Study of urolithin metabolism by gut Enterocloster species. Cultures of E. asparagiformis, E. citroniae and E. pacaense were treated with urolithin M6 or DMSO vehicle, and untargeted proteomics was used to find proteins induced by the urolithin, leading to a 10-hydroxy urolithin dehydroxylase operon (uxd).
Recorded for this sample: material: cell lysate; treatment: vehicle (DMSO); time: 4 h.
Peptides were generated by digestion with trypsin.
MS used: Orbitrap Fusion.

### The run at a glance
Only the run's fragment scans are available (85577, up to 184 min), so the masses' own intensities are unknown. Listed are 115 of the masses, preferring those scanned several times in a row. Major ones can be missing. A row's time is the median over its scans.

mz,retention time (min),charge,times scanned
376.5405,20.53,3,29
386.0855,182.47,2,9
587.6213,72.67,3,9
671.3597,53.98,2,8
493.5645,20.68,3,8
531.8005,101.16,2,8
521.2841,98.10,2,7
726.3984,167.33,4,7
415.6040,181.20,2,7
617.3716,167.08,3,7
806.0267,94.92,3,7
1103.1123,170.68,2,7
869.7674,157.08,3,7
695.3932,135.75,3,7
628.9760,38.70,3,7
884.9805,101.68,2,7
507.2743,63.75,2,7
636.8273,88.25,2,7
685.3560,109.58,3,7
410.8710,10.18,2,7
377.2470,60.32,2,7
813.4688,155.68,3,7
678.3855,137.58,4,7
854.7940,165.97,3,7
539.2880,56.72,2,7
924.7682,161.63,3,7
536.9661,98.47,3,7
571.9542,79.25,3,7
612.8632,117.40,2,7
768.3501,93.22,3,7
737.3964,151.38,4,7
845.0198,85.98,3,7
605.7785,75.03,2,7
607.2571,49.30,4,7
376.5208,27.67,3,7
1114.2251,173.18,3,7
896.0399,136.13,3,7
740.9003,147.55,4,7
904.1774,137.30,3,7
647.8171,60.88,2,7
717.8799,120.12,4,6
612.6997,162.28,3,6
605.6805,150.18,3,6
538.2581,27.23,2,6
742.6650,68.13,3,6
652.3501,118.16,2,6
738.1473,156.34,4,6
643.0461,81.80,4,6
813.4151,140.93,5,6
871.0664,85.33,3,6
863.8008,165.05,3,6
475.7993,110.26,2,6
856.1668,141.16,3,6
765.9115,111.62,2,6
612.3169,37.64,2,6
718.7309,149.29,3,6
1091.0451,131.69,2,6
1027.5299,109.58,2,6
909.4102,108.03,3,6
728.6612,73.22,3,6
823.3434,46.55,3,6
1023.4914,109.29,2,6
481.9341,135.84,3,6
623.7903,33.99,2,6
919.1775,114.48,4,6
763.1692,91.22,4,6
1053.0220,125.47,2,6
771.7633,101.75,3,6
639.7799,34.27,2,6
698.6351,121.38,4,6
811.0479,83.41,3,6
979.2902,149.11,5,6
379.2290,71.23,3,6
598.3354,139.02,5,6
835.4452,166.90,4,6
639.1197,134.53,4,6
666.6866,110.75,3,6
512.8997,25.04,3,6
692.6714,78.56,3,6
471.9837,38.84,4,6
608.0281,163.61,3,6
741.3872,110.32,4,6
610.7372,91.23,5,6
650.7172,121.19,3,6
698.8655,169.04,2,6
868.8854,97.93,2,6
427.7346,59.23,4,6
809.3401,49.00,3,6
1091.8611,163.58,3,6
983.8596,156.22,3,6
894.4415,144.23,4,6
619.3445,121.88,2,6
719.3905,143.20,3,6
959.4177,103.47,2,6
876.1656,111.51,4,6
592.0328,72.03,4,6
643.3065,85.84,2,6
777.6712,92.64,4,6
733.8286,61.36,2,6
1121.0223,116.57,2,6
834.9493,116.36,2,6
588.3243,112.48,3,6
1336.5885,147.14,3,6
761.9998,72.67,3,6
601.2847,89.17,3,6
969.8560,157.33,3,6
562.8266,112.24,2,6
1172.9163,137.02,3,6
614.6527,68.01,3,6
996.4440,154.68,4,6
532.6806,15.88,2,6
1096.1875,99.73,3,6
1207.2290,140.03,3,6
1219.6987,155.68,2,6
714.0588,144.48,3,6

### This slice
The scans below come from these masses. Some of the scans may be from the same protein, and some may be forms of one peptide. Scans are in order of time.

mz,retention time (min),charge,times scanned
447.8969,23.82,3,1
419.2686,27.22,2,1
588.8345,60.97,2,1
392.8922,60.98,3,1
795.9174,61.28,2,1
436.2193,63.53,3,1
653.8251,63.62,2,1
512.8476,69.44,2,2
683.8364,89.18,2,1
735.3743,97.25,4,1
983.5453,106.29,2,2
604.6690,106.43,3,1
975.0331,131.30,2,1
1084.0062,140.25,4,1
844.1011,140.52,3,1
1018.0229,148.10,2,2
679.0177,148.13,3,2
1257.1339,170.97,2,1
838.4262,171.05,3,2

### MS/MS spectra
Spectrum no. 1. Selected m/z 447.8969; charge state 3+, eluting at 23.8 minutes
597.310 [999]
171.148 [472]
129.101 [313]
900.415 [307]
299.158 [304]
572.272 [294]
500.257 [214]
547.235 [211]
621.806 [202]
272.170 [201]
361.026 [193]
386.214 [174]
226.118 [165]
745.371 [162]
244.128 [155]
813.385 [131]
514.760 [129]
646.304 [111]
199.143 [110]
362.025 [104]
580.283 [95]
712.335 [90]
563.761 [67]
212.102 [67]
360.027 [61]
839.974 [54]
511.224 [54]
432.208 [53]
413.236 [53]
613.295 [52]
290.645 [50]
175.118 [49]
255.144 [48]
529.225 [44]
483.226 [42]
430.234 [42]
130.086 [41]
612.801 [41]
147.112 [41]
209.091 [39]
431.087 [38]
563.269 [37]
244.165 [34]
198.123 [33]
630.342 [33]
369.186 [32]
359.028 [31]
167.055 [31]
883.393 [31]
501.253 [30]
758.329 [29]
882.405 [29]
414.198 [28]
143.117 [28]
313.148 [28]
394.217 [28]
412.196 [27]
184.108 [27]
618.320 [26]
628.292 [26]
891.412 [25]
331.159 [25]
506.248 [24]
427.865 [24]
Leading candidate: VVDKSTDPNNPR
Assignment confidence: very high
Peak identities: 171.15: a2, 175.12: y1, 184.11: internal PN-28, 199.14: b2, 212.10: internal PN, 244.13: internal DK, 255.14: y2-17, 272.17: y2, 290.65: y5-17^2+, 299.16: y5^2+, 313.15: internal DKS-18, 331.16: internal DKS, 369.19: y3-17, 386.21: y3, 432.21: internal DKST, 483.23: y4-17, 500.26: y4, 506.25: y9-17^2+, 514.76: y9^2+, 563.27: y10-18^2+, 563.76: y10-17^2+, 572.27: y10^2+, 580.28: y5-17, 597.31: y5, 612.80: y11-18^2+, 613.30: y11-17^2+, 621.81: y11^2+, 630.34: b6, 712.34: y6, 745.37: b7, 813.39: y7, 882.41: y8-18, 883.39: y8-17, 900.42: y8

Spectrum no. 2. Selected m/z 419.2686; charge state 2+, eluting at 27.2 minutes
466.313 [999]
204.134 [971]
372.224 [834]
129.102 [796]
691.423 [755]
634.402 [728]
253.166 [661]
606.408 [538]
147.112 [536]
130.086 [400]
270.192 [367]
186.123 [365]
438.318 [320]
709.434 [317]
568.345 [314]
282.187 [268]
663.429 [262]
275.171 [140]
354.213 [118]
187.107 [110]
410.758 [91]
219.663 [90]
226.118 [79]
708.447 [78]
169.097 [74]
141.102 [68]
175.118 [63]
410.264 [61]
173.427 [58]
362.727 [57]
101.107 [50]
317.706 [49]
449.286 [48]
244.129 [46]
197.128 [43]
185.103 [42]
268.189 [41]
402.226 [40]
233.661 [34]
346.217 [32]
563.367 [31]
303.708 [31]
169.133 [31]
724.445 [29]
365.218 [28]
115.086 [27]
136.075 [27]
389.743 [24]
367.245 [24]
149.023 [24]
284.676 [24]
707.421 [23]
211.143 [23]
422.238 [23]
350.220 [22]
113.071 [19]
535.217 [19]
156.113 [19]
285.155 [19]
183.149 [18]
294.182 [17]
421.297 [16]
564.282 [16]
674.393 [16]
Leading candidate: IRPVPAGK
Assignment confidence: very high
Peak identities: 101.11: K immonium, 129.10: y1-18, 130.09: y1-17, 141.10: internal PA-28, 147.11: y1, 169.10: internal PA, 169.13: internal PV-28, 186.12: y2-18, 187.11: y2-17, 197.13: internal PV, 204.13: y2, 226.12: internal PAG, 233.66: b4^2+, 253.17: b2-17, 270.19: b2, 275.17: y3, 282.19: b5^2+, 284.68: y6^2+, 294.18: internal PVP, 317.71: b6^2+, 346.22: b7^2+, 350.22: b3-17, 354.21: y7-17^2+, 362.73: y7^2+, 365.22: internal PVPA, 367.25: b3, 372.22: y4, 410.26: parent-18^2+, 410.76: parent-17^2+, 422.24: internal PVPAG, 438.32: a4, 449.29: b4-17, 466.31: b4, 563.37: b5, 568.35: y6, 606.41: a6, 634.40: b6, 663.43: a7, 674.39: b7-17, 691.42: b7, 707.42: y7-17, 724.45: y7

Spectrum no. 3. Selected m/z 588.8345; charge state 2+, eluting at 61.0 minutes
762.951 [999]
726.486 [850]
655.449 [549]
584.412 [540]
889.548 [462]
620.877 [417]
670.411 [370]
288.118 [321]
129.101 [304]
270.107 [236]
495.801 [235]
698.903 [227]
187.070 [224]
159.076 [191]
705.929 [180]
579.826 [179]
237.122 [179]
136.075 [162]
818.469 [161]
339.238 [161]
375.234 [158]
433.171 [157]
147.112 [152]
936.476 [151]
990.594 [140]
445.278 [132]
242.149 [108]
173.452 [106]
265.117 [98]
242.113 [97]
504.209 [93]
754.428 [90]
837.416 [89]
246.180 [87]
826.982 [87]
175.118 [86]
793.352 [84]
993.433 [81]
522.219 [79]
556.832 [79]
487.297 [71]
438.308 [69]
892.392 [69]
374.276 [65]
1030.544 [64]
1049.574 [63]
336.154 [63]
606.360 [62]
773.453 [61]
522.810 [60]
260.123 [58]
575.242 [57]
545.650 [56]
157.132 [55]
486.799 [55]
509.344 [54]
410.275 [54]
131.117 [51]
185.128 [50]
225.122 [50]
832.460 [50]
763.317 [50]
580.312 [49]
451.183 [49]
Leading candidate: DATYAAPLKVK
Assignment confidence: very high
Peak identities: 129.10: y1-18, 136.08: Y immonium, 147.11: y1, 159.08: a2, 187.07: b2, 237.12: internal TY-28, 246.18: y2, 260.12: a3, 265.12: internal TY, 270.11: b3-18, 288.12: b3, 336.15: internal ATY, 339.24: internal PLK, 374.28: y3, 410.28: internal APLK, 433.17: b4-18, 438.31: internal PLKV, 445.28: y8^2+, 451.18: b4, 486.80: y9-18^2+, 495.80: y9^2+, 504.21: b5-18, 522.22: b5, 522.81: y10-17^2+, 575.24: b6-18, 579.83: parent-18^2+, 584.41: y5, 655.45: y6, 726.49: y7, 889.55: y8, 990.59: y9, 1030.54: b10

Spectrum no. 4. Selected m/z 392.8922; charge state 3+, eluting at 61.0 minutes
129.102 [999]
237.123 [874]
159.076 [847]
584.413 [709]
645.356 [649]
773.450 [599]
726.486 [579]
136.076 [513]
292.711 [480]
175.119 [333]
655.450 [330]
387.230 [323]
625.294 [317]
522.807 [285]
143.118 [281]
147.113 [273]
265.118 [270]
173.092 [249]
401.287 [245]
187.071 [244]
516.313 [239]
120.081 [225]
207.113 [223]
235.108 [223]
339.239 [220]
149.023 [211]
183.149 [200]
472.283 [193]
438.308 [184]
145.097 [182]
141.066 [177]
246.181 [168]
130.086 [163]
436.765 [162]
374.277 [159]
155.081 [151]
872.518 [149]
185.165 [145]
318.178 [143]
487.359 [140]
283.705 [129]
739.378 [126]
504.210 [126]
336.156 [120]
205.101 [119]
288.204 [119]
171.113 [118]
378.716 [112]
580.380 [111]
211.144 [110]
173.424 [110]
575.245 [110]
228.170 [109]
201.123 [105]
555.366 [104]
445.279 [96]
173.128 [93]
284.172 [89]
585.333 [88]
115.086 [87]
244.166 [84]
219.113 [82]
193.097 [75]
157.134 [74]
The same neutral mass as scan 3, at another charge and at about the same time. Shared peaks include that scan's b2, y1, y2, y3, y5, y6, y7 and y8^2+.
Leading candidate: DATYAAPLKVK
Assignment confidence: very high
Peak identities: 129.10: y1-18, 130.09: y1-17, 136.08: Y immonium, 147.11: y1, 159.08: a2, 187.07: b2, 228.17: y2-18, 246.18: y2, 292.71: y5^2+, 336.16: internal ATY, 339.24: internal PLK, 374.28: y3, 436.77: y8-17^2+, 438.31: internal PLKV, 445.28: y8^2+, 487.36: y4, 504.21: b5-18, 522.81: y10-17^2+, 575.25: b6-18, 584.41: y5, 655.45: y6, 726.49: y7, 872.52: y8-17

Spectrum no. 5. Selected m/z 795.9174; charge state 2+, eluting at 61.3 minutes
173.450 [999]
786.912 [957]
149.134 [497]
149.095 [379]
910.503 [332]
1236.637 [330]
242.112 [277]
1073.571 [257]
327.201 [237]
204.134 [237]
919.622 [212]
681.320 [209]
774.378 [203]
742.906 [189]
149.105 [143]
Leading candidate: SPGIYYGIGHDKVGK
Assignment confidence: high
Peak identities: 204.13: y2, 242.11: b3, 681.32: b6, 786.91: parent-18^2+, 910.50: y9, 1073.57: y10, 1236.64: y11

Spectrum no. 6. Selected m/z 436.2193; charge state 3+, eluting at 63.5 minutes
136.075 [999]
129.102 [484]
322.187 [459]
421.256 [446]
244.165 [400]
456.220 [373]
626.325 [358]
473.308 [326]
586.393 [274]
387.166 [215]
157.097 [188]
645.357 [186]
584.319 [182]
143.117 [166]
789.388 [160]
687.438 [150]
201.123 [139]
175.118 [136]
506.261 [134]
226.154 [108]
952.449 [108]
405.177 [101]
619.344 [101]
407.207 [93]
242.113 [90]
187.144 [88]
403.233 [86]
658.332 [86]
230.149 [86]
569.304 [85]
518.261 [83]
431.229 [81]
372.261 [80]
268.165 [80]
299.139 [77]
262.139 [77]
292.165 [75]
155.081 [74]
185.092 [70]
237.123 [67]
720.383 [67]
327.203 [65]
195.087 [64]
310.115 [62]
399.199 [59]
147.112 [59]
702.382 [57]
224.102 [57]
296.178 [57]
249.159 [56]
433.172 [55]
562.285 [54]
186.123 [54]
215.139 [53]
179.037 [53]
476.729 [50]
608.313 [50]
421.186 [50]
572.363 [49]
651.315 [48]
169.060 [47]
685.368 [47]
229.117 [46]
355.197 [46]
Relative to scan 5, this peptide measures about 284.18 Da lighter. Shared peaks include that scan's b3. Shifted by that mass: that scan's y9 to 626.33 (y6 here), y10 to 789.39 (y7 here), y11 to 952.45 (y8 here).
Leading candidate: SPGIYYGIGHDK
Assignment confidence: very high
Peak identities: 129.10: y1-18, 136.08: Y immonium, 147.11: y1, 157.10: a2, 185.09: b2, 224.10: b3-18, 242.11: b3, 262.14: y2, 268.17: internal PGI, 310.12: internal GHD, 327.20: a4, 355.20: b4, 399.20: y3, 407.21: y11^3+, 431.23: internal PGIY, 456.22: y4, 476.73: y8^2+, 518.26: b5, 569.30: y5, 608.31: y6-18, 626.33: y6, 651.32: internal PGIYYG, 789.39: y7, 952.45: y8

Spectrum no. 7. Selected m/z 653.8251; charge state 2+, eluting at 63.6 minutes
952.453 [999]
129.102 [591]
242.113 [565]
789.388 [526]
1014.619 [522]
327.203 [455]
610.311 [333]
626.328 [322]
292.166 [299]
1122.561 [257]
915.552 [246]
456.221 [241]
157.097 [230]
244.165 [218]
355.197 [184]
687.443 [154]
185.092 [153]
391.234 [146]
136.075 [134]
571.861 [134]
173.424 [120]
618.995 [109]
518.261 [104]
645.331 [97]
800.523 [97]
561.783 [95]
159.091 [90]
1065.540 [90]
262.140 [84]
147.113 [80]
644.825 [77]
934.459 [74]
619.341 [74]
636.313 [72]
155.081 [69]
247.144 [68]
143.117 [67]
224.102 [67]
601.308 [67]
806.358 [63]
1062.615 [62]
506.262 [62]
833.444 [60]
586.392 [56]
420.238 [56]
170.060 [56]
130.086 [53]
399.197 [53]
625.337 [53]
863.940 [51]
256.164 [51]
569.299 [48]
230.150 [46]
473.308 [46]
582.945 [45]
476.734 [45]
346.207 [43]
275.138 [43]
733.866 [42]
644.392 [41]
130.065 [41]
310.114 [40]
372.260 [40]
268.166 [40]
The same neutral mass as scan 6, in a different charge state and at about the same time. Shared peaks include that scan's y2, y3, y4, y5, y6, y7, y8 and y8^2+.
Leading candidate: SPGIYYGIGHDK
Assignment confidence: very high
Peak identities: 129.10: y1-18, 130.09: y1-17, 136.08: Y immonium, 147.11: y1, 155.08: internal PG, 157.10: a2, 185.09: b2, 224.10: b3-18, 242.11: b3, 262.14: y2, 268.17: internal PGI, 310.11: internal GHD, 327.20: a4, 355.20: b4, 399.20: y3, 456.22: y4, 476.73: y8^2+, 518.26: b5, 561.78: y10^2+, 569.30: y5, 601.31: y11-18^2+, 610.31: y11^2+, 626.33: y6, 644.83: parent-18^2+, 645.33: parent-18^2+ M+1, 789.39: y7, 952.45: y8, 1065.54: y9, 1122.56: y10

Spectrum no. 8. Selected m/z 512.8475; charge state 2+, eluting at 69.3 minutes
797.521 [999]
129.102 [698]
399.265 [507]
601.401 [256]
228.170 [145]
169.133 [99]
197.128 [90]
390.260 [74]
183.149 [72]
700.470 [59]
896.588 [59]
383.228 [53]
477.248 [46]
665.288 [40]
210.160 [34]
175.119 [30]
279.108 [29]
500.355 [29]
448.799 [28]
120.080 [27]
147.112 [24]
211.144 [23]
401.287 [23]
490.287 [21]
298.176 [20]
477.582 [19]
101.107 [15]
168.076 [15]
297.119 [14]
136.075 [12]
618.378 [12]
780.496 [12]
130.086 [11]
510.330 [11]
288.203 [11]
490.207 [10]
Leading candidate: KVPVTVLIR
Assignment confidence: very high
Peak identities: 101.11: a1, 169.13: internal VP-28, 175.12: y1, 197.13: internal VP, 210.16: b2-18, 211.14: b2-17, 228.17: b2, 288.20: y2, 298.18: internal PVT, 390.26: y7-18^2+, 399.27: y7^2+, 401.29: y3, 448.80: y8^2+, 500.36: y4, 510.33: internal PVTVL, 601.40: y5, 700.47: y6, 780.50: y7-17, 797.52: y7, 896.59: y8

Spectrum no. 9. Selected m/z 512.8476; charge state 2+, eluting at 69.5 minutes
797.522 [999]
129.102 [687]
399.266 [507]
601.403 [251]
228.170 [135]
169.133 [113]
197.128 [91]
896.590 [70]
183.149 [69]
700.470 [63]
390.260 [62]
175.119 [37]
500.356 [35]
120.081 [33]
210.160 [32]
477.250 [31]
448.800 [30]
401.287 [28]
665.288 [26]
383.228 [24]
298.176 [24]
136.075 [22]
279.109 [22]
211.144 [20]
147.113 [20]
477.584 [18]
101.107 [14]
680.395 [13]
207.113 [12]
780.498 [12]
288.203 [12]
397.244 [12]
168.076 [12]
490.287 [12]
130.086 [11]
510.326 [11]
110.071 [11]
The same precursor as scan 8 and at about the same time. Recurring here: that scan's y3, y4, y5, y6, y7, y7^2+, y8 and y8^2+.
Leading candidate: KVPVTVLIR
Assignment confidence: very high
Peak identities: 101.11: a1, 169.13: internal VP-28, 175.12: y1, 197.13: internal VP, 210.16: b2-18, 211.14: b2-17, 228.17: b2, 288.20: y2, 298.18: internal PVT, 390.26: y7-18^2+, 397.24: internal VPVT, 399.27: y7^2+, 401.29: y3, 448.80: y8^2+, 500.36: y4, 510.33: internal PVTVL, 601.40: y5, 700.47: y6, 780.50: y7-17, 797.52: y7, 896.59: y8

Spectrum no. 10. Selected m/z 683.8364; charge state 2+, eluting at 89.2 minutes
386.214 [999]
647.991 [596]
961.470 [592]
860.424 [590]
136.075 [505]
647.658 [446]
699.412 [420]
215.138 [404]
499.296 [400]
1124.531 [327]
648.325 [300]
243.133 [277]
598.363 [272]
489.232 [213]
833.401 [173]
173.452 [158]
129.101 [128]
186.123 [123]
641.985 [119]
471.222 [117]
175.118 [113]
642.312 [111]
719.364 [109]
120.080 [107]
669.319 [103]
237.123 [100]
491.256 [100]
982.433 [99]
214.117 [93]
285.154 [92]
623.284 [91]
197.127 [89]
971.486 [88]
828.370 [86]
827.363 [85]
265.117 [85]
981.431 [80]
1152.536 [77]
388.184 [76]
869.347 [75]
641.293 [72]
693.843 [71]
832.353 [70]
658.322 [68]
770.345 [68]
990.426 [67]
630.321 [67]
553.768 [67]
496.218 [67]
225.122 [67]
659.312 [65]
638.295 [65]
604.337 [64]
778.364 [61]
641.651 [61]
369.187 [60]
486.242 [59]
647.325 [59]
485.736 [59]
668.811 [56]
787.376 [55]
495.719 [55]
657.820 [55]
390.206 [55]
Leading candidate: ELYTC[+58.0055]TVIPNR
Assignment confidence: high
Peak identities: 136.08: Y immonium, 175.12: y1, 215.14: a2, 225.12: b2-18, 237.12: internal YT-28, 243.13: b2, 265.12: internal YT, 369.19: y3-17, 386.21: y3, 388.18: b3-18, 489.23: b4-18, 499.30: y4, 553.77: y9-18^2+, 598.36: y5, 699.41: y6, 860.42: y7, 961.47: y8, 1124.53: y9

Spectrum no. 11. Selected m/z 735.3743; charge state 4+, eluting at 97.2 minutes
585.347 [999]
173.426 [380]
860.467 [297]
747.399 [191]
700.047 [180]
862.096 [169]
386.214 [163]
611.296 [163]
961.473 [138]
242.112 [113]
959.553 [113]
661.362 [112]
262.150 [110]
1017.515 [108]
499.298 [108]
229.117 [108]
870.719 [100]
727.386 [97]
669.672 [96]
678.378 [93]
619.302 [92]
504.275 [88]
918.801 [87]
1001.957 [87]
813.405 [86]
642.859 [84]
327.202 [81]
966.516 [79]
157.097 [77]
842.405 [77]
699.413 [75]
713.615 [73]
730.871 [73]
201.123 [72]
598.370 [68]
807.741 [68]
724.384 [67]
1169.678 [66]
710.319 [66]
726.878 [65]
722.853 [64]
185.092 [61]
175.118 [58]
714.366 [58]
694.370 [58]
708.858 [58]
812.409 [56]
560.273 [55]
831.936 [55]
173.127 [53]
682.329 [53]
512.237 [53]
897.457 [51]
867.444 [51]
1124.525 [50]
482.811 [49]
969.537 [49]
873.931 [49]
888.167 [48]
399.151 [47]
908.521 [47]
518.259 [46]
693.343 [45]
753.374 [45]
Compared with scan 10, this peptide measures about 1571.81 Da heavier. The peaks in common include that scan's y1, y3, y4, y5, y6, y8 and y9.
Leading candidate: SPGIYYGIGHDKVGKELYTC[+58.0055]TVIPNR
Assignment confidence: high
Peak identities: 157.10: a2, 175.12: y1, 185.09: b2, 242.11: b3, 386.21: y3, 499.30: y4, 518.26: b5, 598.37: y5, 699.41: y6, 713.62: y25^4+, 722.85: b14^2+, 730.87: parent-18^4+, 807.74: y21^3+, 862.10: y22^3+, 918.80: y24^3+, 961.47: y8, 1124.53: y9
Looks chimeric with: DADPLVLKDLESR, charge 2, m/z 735.89; its peaks: 262.15: y2, 399.15: b4, 504.28: y4, 512.24: b5, 619.30: y5, 724.38: b7, 747.40: y6, 959.55: y8, 1169.68: y10

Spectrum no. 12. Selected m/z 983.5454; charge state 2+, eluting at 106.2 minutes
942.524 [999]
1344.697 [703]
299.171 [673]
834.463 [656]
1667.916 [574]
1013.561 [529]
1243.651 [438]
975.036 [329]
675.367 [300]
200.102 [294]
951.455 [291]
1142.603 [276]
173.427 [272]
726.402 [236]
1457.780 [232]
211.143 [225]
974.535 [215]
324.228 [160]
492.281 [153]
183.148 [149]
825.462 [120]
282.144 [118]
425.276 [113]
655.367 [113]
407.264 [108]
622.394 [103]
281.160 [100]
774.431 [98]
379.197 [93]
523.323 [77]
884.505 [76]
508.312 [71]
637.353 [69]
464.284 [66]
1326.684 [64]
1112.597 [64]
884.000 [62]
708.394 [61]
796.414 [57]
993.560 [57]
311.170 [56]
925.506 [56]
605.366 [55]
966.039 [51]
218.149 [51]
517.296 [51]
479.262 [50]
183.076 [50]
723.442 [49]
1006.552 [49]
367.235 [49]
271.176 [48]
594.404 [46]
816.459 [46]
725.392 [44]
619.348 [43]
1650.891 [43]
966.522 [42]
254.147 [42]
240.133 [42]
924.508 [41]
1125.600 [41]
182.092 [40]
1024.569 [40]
Leading candidate: QAVPLLTTEAPAVGTGIEAK
Assignment confidence: very high
Peak identities: 182.09: b2-18, 183.08: b2-17, 183.15: internal PL-28, 200.10: b2, 211.14: internal PL, 218.15: y2, 240.13: internal APA, 271.18: a3, 281.16: b3-18, 282.14: b3-17, 299.17: b3, 324.23: internal PLL, 379.20: b4-17, 425.28: internal PLLT, 492.28: b5-17, 517.30: y5, 605.37: b6-17, 622.39: b6, 655.37: internal PLLTTE, 675.37: y7, 723.44: b7, 774.43: y8, 825.46: y17-18^2+, 834.46: y17^2+, 884.00: y18^2+, 884.51: y18^2+ M+1, 924.51: y10-18, 942.52: y10, 974.54: parent-18^2+, 975.04: parent-17^2+, 1006.55: b10-18, 1013.56: y11, 1024.57: b10, 1142.60: y12, 1243.65: y13, 1326.68: y14-18, 1344.70: y14, 1457.78: y15, 1650.89: y17-17, 1667.92: y17

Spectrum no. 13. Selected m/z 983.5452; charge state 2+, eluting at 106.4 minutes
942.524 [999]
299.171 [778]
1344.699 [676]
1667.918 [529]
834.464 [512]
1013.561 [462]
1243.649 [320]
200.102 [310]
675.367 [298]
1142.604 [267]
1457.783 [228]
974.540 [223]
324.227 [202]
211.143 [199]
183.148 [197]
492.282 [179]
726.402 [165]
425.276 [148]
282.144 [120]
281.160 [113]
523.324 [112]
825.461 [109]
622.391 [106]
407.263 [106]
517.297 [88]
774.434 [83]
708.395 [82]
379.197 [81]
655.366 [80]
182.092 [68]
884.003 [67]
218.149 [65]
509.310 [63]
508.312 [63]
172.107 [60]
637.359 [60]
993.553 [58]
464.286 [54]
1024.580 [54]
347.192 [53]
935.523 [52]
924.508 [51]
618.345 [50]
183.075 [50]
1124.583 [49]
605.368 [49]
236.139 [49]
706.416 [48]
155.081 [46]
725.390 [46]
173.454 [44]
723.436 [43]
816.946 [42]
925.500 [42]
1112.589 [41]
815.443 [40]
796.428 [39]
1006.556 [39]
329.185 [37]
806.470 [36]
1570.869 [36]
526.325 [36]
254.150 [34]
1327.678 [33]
Same precursor as scan 12 and at about the same time. The peaks in common include scan 12's y11, y12, y13, y14, y15, y17, y17^2+ and y18^2+.
Leading candidate: QAVPLLTTEAPAVGTGIEAK
Assignment confidence: very high
Peak identities: 172.11: a2, 182.09: b2-18, 183.08: b2-17, 183.15: internal PL-28, 200.10: b2, 211.14: internal PL, 218.15: y2, 281.16: b3-18, 282.14: b3-17, 299.17: b3, 324.23: internal PLL, 329.19: y3-18, 347.19: y3, 379.20: b4-17, 425.28: internal PLLT, 492.28: b5-17, 509.31: b5, 517.30: y5, 526.33: internal PLLTT, 605.37: b6-17, 618.35: y6, 622.39: b6, 655.37: internal PLLTTE, 675.37: y7, 706.42: b7-17, 723.44: b7, 774.43: y8, 806.47: b8-18, 825.46: y17-18^2+, 834.46: y17^2+, 884.00: y18^2+, 924.51: y10-18, 925.50: y10-17, 935.52: b9-18, 942.52: y10, 974.54: parent-18^2+, 1006.56: b10-18, 1013.56: y11, 1124.58: y12-18, 1142.60: y12, 1243.65: y13, 1327.68: y14-17, 1344.70: y14, 1457.78: y15, 1570.87: y16, 1667.92: y17

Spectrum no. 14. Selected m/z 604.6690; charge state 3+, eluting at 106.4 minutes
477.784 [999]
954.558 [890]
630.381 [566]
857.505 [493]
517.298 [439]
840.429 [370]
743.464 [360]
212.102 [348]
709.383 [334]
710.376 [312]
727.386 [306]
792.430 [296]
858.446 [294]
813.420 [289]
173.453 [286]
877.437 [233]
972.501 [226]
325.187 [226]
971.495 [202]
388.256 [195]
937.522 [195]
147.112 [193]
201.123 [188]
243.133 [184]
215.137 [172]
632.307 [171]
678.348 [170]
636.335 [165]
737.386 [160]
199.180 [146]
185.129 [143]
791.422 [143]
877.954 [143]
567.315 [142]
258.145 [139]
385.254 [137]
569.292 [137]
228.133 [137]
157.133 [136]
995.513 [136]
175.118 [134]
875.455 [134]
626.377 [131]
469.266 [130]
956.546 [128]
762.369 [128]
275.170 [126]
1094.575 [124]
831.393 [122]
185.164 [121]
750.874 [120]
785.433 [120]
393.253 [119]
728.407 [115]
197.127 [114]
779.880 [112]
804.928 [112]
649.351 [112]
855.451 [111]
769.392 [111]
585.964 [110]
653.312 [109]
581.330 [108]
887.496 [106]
Leading candidate: QKEVLEMPNLIEIQK
Assignment confidence: very high
Peak identities: 147.11: y1, 212.10: internal PN, 215.14: internal LE-28, 228.13: internal NL, 243.13: internal LE, 258.15: y2-17, 275.17: y2, 325.19: internal PNL, 388.26: y3, 469.27: y8-17^2+, 477.78: y8^2+, 517.30: y4, 567.32: internal PNLIE, 581.33: b5-17, 630.38: y5, 709.38: b6-18, 710.38: b6-17, 727.39: b6, 743.46: y6, 840.43: b7-18, 857.51: y7, 858.45: b7, 937.52: y8-17, 954.56: y8

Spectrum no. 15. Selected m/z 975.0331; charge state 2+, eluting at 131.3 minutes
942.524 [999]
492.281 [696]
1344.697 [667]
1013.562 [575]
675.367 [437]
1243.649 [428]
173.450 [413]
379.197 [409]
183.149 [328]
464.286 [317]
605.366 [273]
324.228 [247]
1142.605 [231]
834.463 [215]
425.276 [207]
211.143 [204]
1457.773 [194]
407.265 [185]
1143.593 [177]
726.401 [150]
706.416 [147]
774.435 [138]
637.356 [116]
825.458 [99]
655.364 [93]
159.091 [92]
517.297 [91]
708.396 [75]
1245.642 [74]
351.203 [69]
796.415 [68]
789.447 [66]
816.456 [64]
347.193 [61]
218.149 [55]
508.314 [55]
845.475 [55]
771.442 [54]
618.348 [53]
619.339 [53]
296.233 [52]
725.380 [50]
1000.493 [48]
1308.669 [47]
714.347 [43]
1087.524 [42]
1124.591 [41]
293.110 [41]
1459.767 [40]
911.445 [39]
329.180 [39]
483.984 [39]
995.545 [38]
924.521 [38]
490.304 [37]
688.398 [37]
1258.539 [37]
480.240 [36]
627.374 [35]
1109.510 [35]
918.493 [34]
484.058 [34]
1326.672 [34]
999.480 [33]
Compared with scan 13, this peptide measures about 17.02 Da lighter. Shared peaks include that scan's y8, y10, y11, y12, y13, y14, y15 and y17^2+. Moved by the same mass: scan 13's b5 to 492.28, b6 to 605.37, b7 to 706.42.
Leading candidate: (pyro)-QAVPLLTTEAPAVGTGIEAK
Assignment confidence: very high
Peak identities: 183.15: internal PL-28, 211.14: internal PL, 218.15: y2, 324.23: internal PLL, 329.18: y3-18, 347.19: y3, 351.20: a4, 379.20: b4, 425.28: internal PLLT, 464.29: a5, 492.28: b5, 517.30: y5, 605.37: b6, 618.35: y6, 655.36: internal PLLTTE, 675.37: y7, 688.40: b7-18, 706.42: b7, 774.44: y8, 789.45: b8-18, 825.46: y17-18^2+, 834.46: y17^2+, 845.48: y9, 918.49: b9-18, 924.52: y10-18, 942.52: y10, 995.55: y11-18, 1013.56: y11, 1124.59: y12-18, 1142.61: y12, 1243.65: y13, 1344.70: y14, 1457.77: y15

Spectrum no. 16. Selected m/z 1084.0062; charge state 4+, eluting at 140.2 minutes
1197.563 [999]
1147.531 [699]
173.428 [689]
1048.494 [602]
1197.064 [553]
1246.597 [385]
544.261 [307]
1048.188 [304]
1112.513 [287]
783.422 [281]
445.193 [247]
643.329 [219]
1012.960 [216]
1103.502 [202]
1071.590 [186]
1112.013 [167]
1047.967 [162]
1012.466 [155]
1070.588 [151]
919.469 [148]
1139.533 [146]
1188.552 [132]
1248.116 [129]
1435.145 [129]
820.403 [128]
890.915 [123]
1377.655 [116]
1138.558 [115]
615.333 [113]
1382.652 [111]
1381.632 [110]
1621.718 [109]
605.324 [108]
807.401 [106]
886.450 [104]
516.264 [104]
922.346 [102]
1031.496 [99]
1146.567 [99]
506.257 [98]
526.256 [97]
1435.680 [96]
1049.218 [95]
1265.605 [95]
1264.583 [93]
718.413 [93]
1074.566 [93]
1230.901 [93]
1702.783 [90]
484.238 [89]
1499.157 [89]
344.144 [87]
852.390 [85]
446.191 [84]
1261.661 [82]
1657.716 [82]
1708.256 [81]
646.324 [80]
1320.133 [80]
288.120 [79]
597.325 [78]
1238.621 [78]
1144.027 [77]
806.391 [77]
Leading candidate: VTDEVVYLTADEEDNFVVAQANEALDDEGHFIHNNVSGR isolated at M+1
Assignment confidence: moderate
Other contenders: VTDEVVYLTADEEDN(deam)FVVAQANEALDDEGHFIHNNVSGR (very low)
Either deamidation, or the instrument picked a heavier isotope.
Peak identities (top candidate): 288.12: internal TAD, 344.14: internal DEV, 445.19: b4, 516.26: a5, 526.26: b5-18, 544.26: b5, 615.33: a6, 643.33: b6, 646.32: y6, 806.39: b7, 807.40: b7 M+1, 890.92: y16^2+, 919.47: b8, 1012.47: y18^2+, 1012.96: y18^2+ M+1, 1103.50: y20-17^2+, 1112.01: y20^2+, 1112.51: y20^2+ M+1, 1147.53: y21^2+, 1188.55: y22-17^2+, 1197.06: y22^2+, 1197.56: y22^2+ M+1, 1246.60: y23^2+, 1320.13: y24^2+

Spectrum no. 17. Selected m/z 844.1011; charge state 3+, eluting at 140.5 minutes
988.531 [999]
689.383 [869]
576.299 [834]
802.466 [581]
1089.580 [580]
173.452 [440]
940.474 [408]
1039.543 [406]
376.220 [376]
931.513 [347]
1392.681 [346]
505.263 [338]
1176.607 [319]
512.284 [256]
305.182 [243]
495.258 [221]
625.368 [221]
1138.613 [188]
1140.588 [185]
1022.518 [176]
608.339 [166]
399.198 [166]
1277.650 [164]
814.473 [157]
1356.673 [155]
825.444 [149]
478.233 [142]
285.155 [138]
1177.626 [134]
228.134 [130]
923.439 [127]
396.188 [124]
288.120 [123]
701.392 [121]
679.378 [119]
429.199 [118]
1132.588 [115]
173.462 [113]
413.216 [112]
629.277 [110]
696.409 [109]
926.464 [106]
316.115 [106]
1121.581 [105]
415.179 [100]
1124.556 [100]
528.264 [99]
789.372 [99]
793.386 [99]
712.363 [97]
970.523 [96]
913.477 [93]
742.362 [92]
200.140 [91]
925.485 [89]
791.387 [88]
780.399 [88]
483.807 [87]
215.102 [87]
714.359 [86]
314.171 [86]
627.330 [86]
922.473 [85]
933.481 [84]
Leading candidate: LNGQVLAEDVVDTSTGEILAEAGTK
Assignment confidence: very high
Peak identities: 200.14: a2, 215.10: internal DV, 228.13: b2, 285.16: b3, 288.12: internal TGE, 305.18: y3, 314.17: internal LAE, 316.12: internal AED, 376.22: y4, 396.19: b4-17, 399.20: internal NGQV, 413.22: b4, 415.18: internal AEDV, 429.20: internal LAED, 495.26: b5-17, 505.26: y5, 512.28: b5, 576.30: y6, 608.34: b6-17, 625.37: b6, 679.38: b7-17, 689.38: y7, 696.41: b7, 802.47: y8, 825.44: b8, 922.47: b9-18, 923.44: b9-17, 931.51: y9, 940.47: b9, 970.52: y10-18, 988.53: y10, 1022.52: b10-17, 1039.54: b10, 1089.58: y11, 1121.58: b11-17, 1138.61: b11, 1176.61: y12, 1277.65: y13, 1392.68: y14

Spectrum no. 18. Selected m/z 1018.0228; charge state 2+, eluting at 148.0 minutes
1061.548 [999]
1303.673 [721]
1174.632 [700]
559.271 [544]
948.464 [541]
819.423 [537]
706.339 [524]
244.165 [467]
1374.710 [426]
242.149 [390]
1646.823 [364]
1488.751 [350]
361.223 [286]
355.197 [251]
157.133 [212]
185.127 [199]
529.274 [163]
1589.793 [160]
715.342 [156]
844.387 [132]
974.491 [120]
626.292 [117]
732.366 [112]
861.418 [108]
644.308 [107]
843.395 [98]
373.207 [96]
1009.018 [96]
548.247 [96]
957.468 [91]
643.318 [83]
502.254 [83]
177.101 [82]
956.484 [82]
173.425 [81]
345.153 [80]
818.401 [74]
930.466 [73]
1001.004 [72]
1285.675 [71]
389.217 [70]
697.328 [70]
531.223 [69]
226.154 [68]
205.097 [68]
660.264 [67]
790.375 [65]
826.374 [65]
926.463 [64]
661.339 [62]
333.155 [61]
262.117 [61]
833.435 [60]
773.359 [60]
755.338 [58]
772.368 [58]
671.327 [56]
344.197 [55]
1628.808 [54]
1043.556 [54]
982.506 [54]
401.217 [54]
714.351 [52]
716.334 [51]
Leading candidate: ALGFGTNAEILELFGEEPK
Assignment confidence: very high
Peak identities: 157.13: a2, 177.10: internal GF-28, 185.13: b2, 205.10: internal GF, 226.15: y2-18, 242.15: b3, 244.17: y2, 262.12: internal GFG, 355.20: y3-18, 361.22: a4, 373.21: y3, 389.22: b4, 502.25: y4, 529.27: b6-18, 559.27: y5, 643.32: b7-18, 644.31: b7-17, 706.34: y6, 714.35: b8-18, 715.34: b8-17, 732.37: b8, 819.42: y7, 843.40: b9-18, 844.39: b9-17, 948.46: y8, 956.48: b10-18, 957.47: b10-17, 974.49: b10, 982.51: y18^2+, 1009.02: parent-18^2+, 1061.55: y9, 1174.63: y10, 1285.68: y11-18, 1303.67: y11, 1374.71: y12, 1488.75: y13, 1589.79: y14, 1628.81: y15-18, 1646.82: y15

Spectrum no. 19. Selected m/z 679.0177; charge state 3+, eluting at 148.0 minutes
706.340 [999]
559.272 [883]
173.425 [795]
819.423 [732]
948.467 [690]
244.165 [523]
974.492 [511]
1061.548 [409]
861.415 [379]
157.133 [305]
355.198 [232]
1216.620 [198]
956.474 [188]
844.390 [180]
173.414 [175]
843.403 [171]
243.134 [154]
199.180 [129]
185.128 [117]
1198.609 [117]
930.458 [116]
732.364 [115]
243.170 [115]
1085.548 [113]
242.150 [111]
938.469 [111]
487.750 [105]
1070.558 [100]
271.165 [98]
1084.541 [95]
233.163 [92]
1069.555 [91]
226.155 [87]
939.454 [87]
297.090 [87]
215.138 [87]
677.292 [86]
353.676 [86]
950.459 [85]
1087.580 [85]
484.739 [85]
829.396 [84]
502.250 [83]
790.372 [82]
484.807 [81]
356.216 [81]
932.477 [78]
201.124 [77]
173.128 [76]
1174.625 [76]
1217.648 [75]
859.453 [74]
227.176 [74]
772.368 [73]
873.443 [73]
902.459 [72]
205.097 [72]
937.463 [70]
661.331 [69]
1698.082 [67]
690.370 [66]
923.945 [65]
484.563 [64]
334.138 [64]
The same neutral mass as scan 18, in a different charge state and at about the same time. The peaks in common include that scan's y2, y4, y5, y6, y7, y8, y9 and y10.
Leading candidate: ALGFGTNAEILELFGEEPK
Assignment confidence: very high
Peak identities: 157.13: a2, 185.13: b2, 199.18: internal IL-28, 205.10: internal GF, 215.14: internal EI-28, 226.16: y2-18, 227.18: internal IL, 242.15: b3, 243.13: internal EI, 244.17: y2, 334.14: internal FGE, 353.68: y6^2+, 355.20: y3-18, 356.22: internal EIL, 502.25: y4, 559.27: y5, 661.33: b7, 706.34: y6, 732.36: b8, 819.42: y7, 843.40: b9-18, 844.39: b9-17, 861.42: b9, 930.46: y8-18, 948.47: y8, 956.47: b10-18, 974.49: b10, 1061.55: y9, 1070.56: b11-17, 1087.58: b11, 1174.63: y10, 1198.61: b12-18, 1216.62: b12

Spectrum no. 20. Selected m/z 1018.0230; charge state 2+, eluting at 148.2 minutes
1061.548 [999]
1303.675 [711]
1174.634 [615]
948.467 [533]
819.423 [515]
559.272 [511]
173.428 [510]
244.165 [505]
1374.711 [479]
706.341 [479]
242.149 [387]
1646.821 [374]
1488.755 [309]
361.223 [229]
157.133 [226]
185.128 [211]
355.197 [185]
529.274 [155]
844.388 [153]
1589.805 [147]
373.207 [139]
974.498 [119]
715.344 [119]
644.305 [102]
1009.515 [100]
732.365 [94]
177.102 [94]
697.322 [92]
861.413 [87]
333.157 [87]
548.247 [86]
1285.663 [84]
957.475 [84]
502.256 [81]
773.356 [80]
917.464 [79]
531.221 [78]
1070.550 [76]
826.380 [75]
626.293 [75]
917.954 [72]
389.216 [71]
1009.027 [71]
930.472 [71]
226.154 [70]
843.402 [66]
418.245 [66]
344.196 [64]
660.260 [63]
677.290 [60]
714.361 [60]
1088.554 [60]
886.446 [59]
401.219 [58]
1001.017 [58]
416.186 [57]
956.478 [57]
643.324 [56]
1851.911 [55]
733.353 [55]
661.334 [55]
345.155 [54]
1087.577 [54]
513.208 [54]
The same neutral mass as scan 19, in a different charge state and at about the same time. Shared peaks include that scan's y2, y4, y5, y6, y7, y8, y9 and y10.
Leading candidate: ALGFGTNAEILELFGEEPK
Assignment confidence: very high
Peak identities: 157.13: a2, 185.13: b2, 226.15: y2-18, 242.15: b3, 244.17: y2, 355.20: y3-18, 361.22: a4, 373.21: y3, 389.22: b4, 502.26: y4, 529.27: b6-18, 559.27: y5, 643.32: b7-18, 644.31: b7-17, 661.33: b7, 706.34: y6, 714.36: b8-18, 715.34: b8-17, 732.37: b8, 819.42: y7, 843.40: b9-18, 844.39: b9-17, 861.41: b9, 948.47: y8, 956.48: b10-18, 957.48: b10-17, 974.50: b10, 1009.03: parent-18^2+, 1009.52: parent-17^2+, 1061.55: y9, 1070.55: b11-17, 1087.58: b11, 1174.63: y10, 1285.66: y11-18, 1303.68: y11, 1374.71: y12, 1488.76: y13, 1589.81: y14, 1646.82: y15

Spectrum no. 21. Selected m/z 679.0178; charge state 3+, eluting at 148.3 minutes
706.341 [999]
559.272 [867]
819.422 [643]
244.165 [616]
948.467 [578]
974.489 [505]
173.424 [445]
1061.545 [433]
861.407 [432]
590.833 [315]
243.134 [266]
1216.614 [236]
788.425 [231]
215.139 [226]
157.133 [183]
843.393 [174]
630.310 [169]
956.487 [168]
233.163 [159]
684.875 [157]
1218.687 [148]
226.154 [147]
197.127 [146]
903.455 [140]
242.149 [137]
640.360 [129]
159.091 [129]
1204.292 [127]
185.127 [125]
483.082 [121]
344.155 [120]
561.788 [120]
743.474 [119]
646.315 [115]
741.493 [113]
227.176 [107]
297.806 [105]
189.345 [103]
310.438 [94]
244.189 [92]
Same neutral mass as scan 20, at another charge and at about the same time. Recurring here: scan 20's b9, b10, y2, y5, y6, y7, y8 and y9.
Leading candidate: ALGFGTNAEILELFGEEPK
Assignment confidence: very high
Peak identities: 157.13: a2, 185.13: b2, 215.14: internal EI-28, 226.15: y2-18, 227.18: internal IL, 242.15: b3, 243.13: internal EI, 244.17: y2, 344.16: internal GTNA, 559.27: y5, 706.34: y6, 819.42: y7, 843.39: b9-18, 861.41: b9, 948.47: y8, 956.49: b10-18, 974.49: b10, 1061.55: y9, 1216.61: b12

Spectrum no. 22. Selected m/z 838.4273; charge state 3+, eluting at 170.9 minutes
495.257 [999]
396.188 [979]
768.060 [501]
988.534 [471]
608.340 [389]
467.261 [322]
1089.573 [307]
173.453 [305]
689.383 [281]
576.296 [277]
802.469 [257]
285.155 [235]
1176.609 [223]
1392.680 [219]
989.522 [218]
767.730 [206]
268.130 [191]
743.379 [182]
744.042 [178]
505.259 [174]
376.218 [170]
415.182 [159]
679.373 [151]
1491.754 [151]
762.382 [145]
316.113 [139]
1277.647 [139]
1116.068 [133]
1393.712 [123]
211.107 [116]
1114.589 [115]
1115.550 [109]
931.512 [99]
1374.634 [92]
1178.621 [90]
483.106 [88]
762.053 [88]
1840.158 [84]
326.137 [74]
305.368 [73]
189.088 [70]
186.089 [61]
Against scan 17, the neutral mass is about 17.02 Da lighter. Recurring here: that scan's y7, y8, y9, y10, y11, y12, y13 and y14. Shifted by that mass: that scan's b2 to 211.11, b3 to 268.13, b4 to 396.19, b5 to 495.26, b6 to 608.34.
Leading candidate: LN(-nh3)GQVLAEDVVDTSTGEILAEAGTK
Assignment confidence: moderate
Peak identities: 189.09: internal TS, 211.11: b2, 268.13: b3, 285.16: internal GQV, 316.11: internal AED, 376.22: y4, 396.19: b4, 415.18: internal AEDV, 467.26: a5, 495.26: b5, 505.26: y5, 576.30: y6, 608.34: b6, 679.37: b7, 689.38: y7, 802.47: y8, 931.51: y9, 988.53: y10, 1089.57: y11, 1176.61: y12, 1277.65: y13, 1392.68: y14, 1491.75: y15

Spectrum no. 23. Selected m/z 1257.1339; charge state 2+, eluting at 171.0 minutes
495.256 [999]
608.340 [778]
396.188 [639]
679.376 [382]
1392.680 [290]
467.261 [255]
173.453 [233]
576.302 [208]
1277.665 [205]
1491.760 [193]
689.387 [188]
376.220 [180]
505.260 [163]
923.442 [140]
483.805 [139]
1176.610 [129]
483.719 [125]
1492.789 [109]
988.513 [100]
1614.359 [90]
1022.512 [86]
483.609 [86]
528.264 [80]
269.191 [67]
Against scan 17, this peptide measures about 17.03 Da lighter. Shared peaks include scan 17's y4, y5, y6, y7, y10, y12, y13 and y14. Moved by the same mass: that scan's b4 to 396.19, b5 to 495.26, b6 to 608.34, b7 to 679.38, b9 to 923.44.
Leading candidate: LN(-nh3)GQVLAEDVVDTSTGEILAEAGTK
Assignment confidence: moderate
Other contenders: LNGQ(-nh3)VLAEDVVDTSTGEILAEAGTK (very low)
The doubt is over which residue is modified.
Peak identities (top candidate): 376.22: y4, 396.19: b4, 467.26: a5, 495.26: b5, 505.26: y5, 576.30: y6, 608.34: b6, 679.38: b7, 689.39: y7, 923.44: b9, 988.51: y10, 1022.51: b10, 1176.61: y12, 1277.67: y13, 1392.68: y14, 1491.76: y15

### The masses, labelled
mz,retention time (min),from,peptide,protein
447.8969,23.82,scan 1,VVDKSTDPNNPR,a variant or close relative of rpoB
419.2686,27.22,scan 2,IRPVPAGK,rpoB
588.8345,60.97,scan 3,DATYAAPLKVK,rpoB
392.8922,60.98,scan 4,DATYAAPLKVK,rpoB
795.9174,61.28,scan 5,SPGIYYGIGHDKVGK,rpoB
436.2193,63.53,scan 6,SPGIYYGIGHDK,rpoB
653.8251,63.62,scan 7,SPGIYYGIGHDK,rpoB
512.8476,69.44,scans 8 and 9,KVPVTVLIR,rpoB
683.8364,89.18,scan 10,ELYTC[+58.0055]TVIPNR,rpoB
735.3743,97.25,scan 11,SPGIYYGIGHDKVGKELYTC[+58.0055]TVIPNR,rpoB
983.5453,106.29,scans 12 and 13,QAVPLLTTEAPAVGTGIEAK,a variant or close relative of rpoB
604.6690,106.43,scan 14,QKEVLEMPNLIEIQK,rpoB
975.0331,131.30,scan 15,(pyro)-QAVPLLTTEAPAVGTGIEAK,a variant or close relative of rpoB
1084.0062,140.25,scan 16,VTDEVVYLTADEEDNFVVAQANEALDDEGHFIHNNVSGR isolated at M+1 (uncertain),a variant or close relative of rpoB
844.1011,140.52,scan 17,LNGQVLAEDVVDTSTGEILAEAGTK,a variant or close relative of rpoB
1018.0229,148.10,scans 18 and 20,ALGFGTNAEILELFGEEPK,rpoB
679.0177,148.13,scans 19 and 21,ALGFGTNAEILELFGEEPK,rpoB
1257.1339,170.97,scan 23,LN(-nh3)GQVLAEDVVDTSTGEILAEAGTK (uncertain),"a variant or close relative of rpoB, if the peptide is right"
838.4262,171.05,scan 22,LN(-nh3)GQVLAEDVVDTSTGEILAEAGTK (uncertain),"a variant or close relative of rpoB, if the peptide is right"

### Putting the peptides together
- Scans 1, 2, 3, 4, 5, 6, 7, 8, 9, 10, 11, 12, 13, 14, 15, 16, 17, 18, 19, 20 and 21: 13 peptides of DNA-directed RNA polymerase subunit beta (rpoB, A0ABV1DAL2, Enterocloster hominis) or of its close relatives. Scans 22 and 23 may belong here too.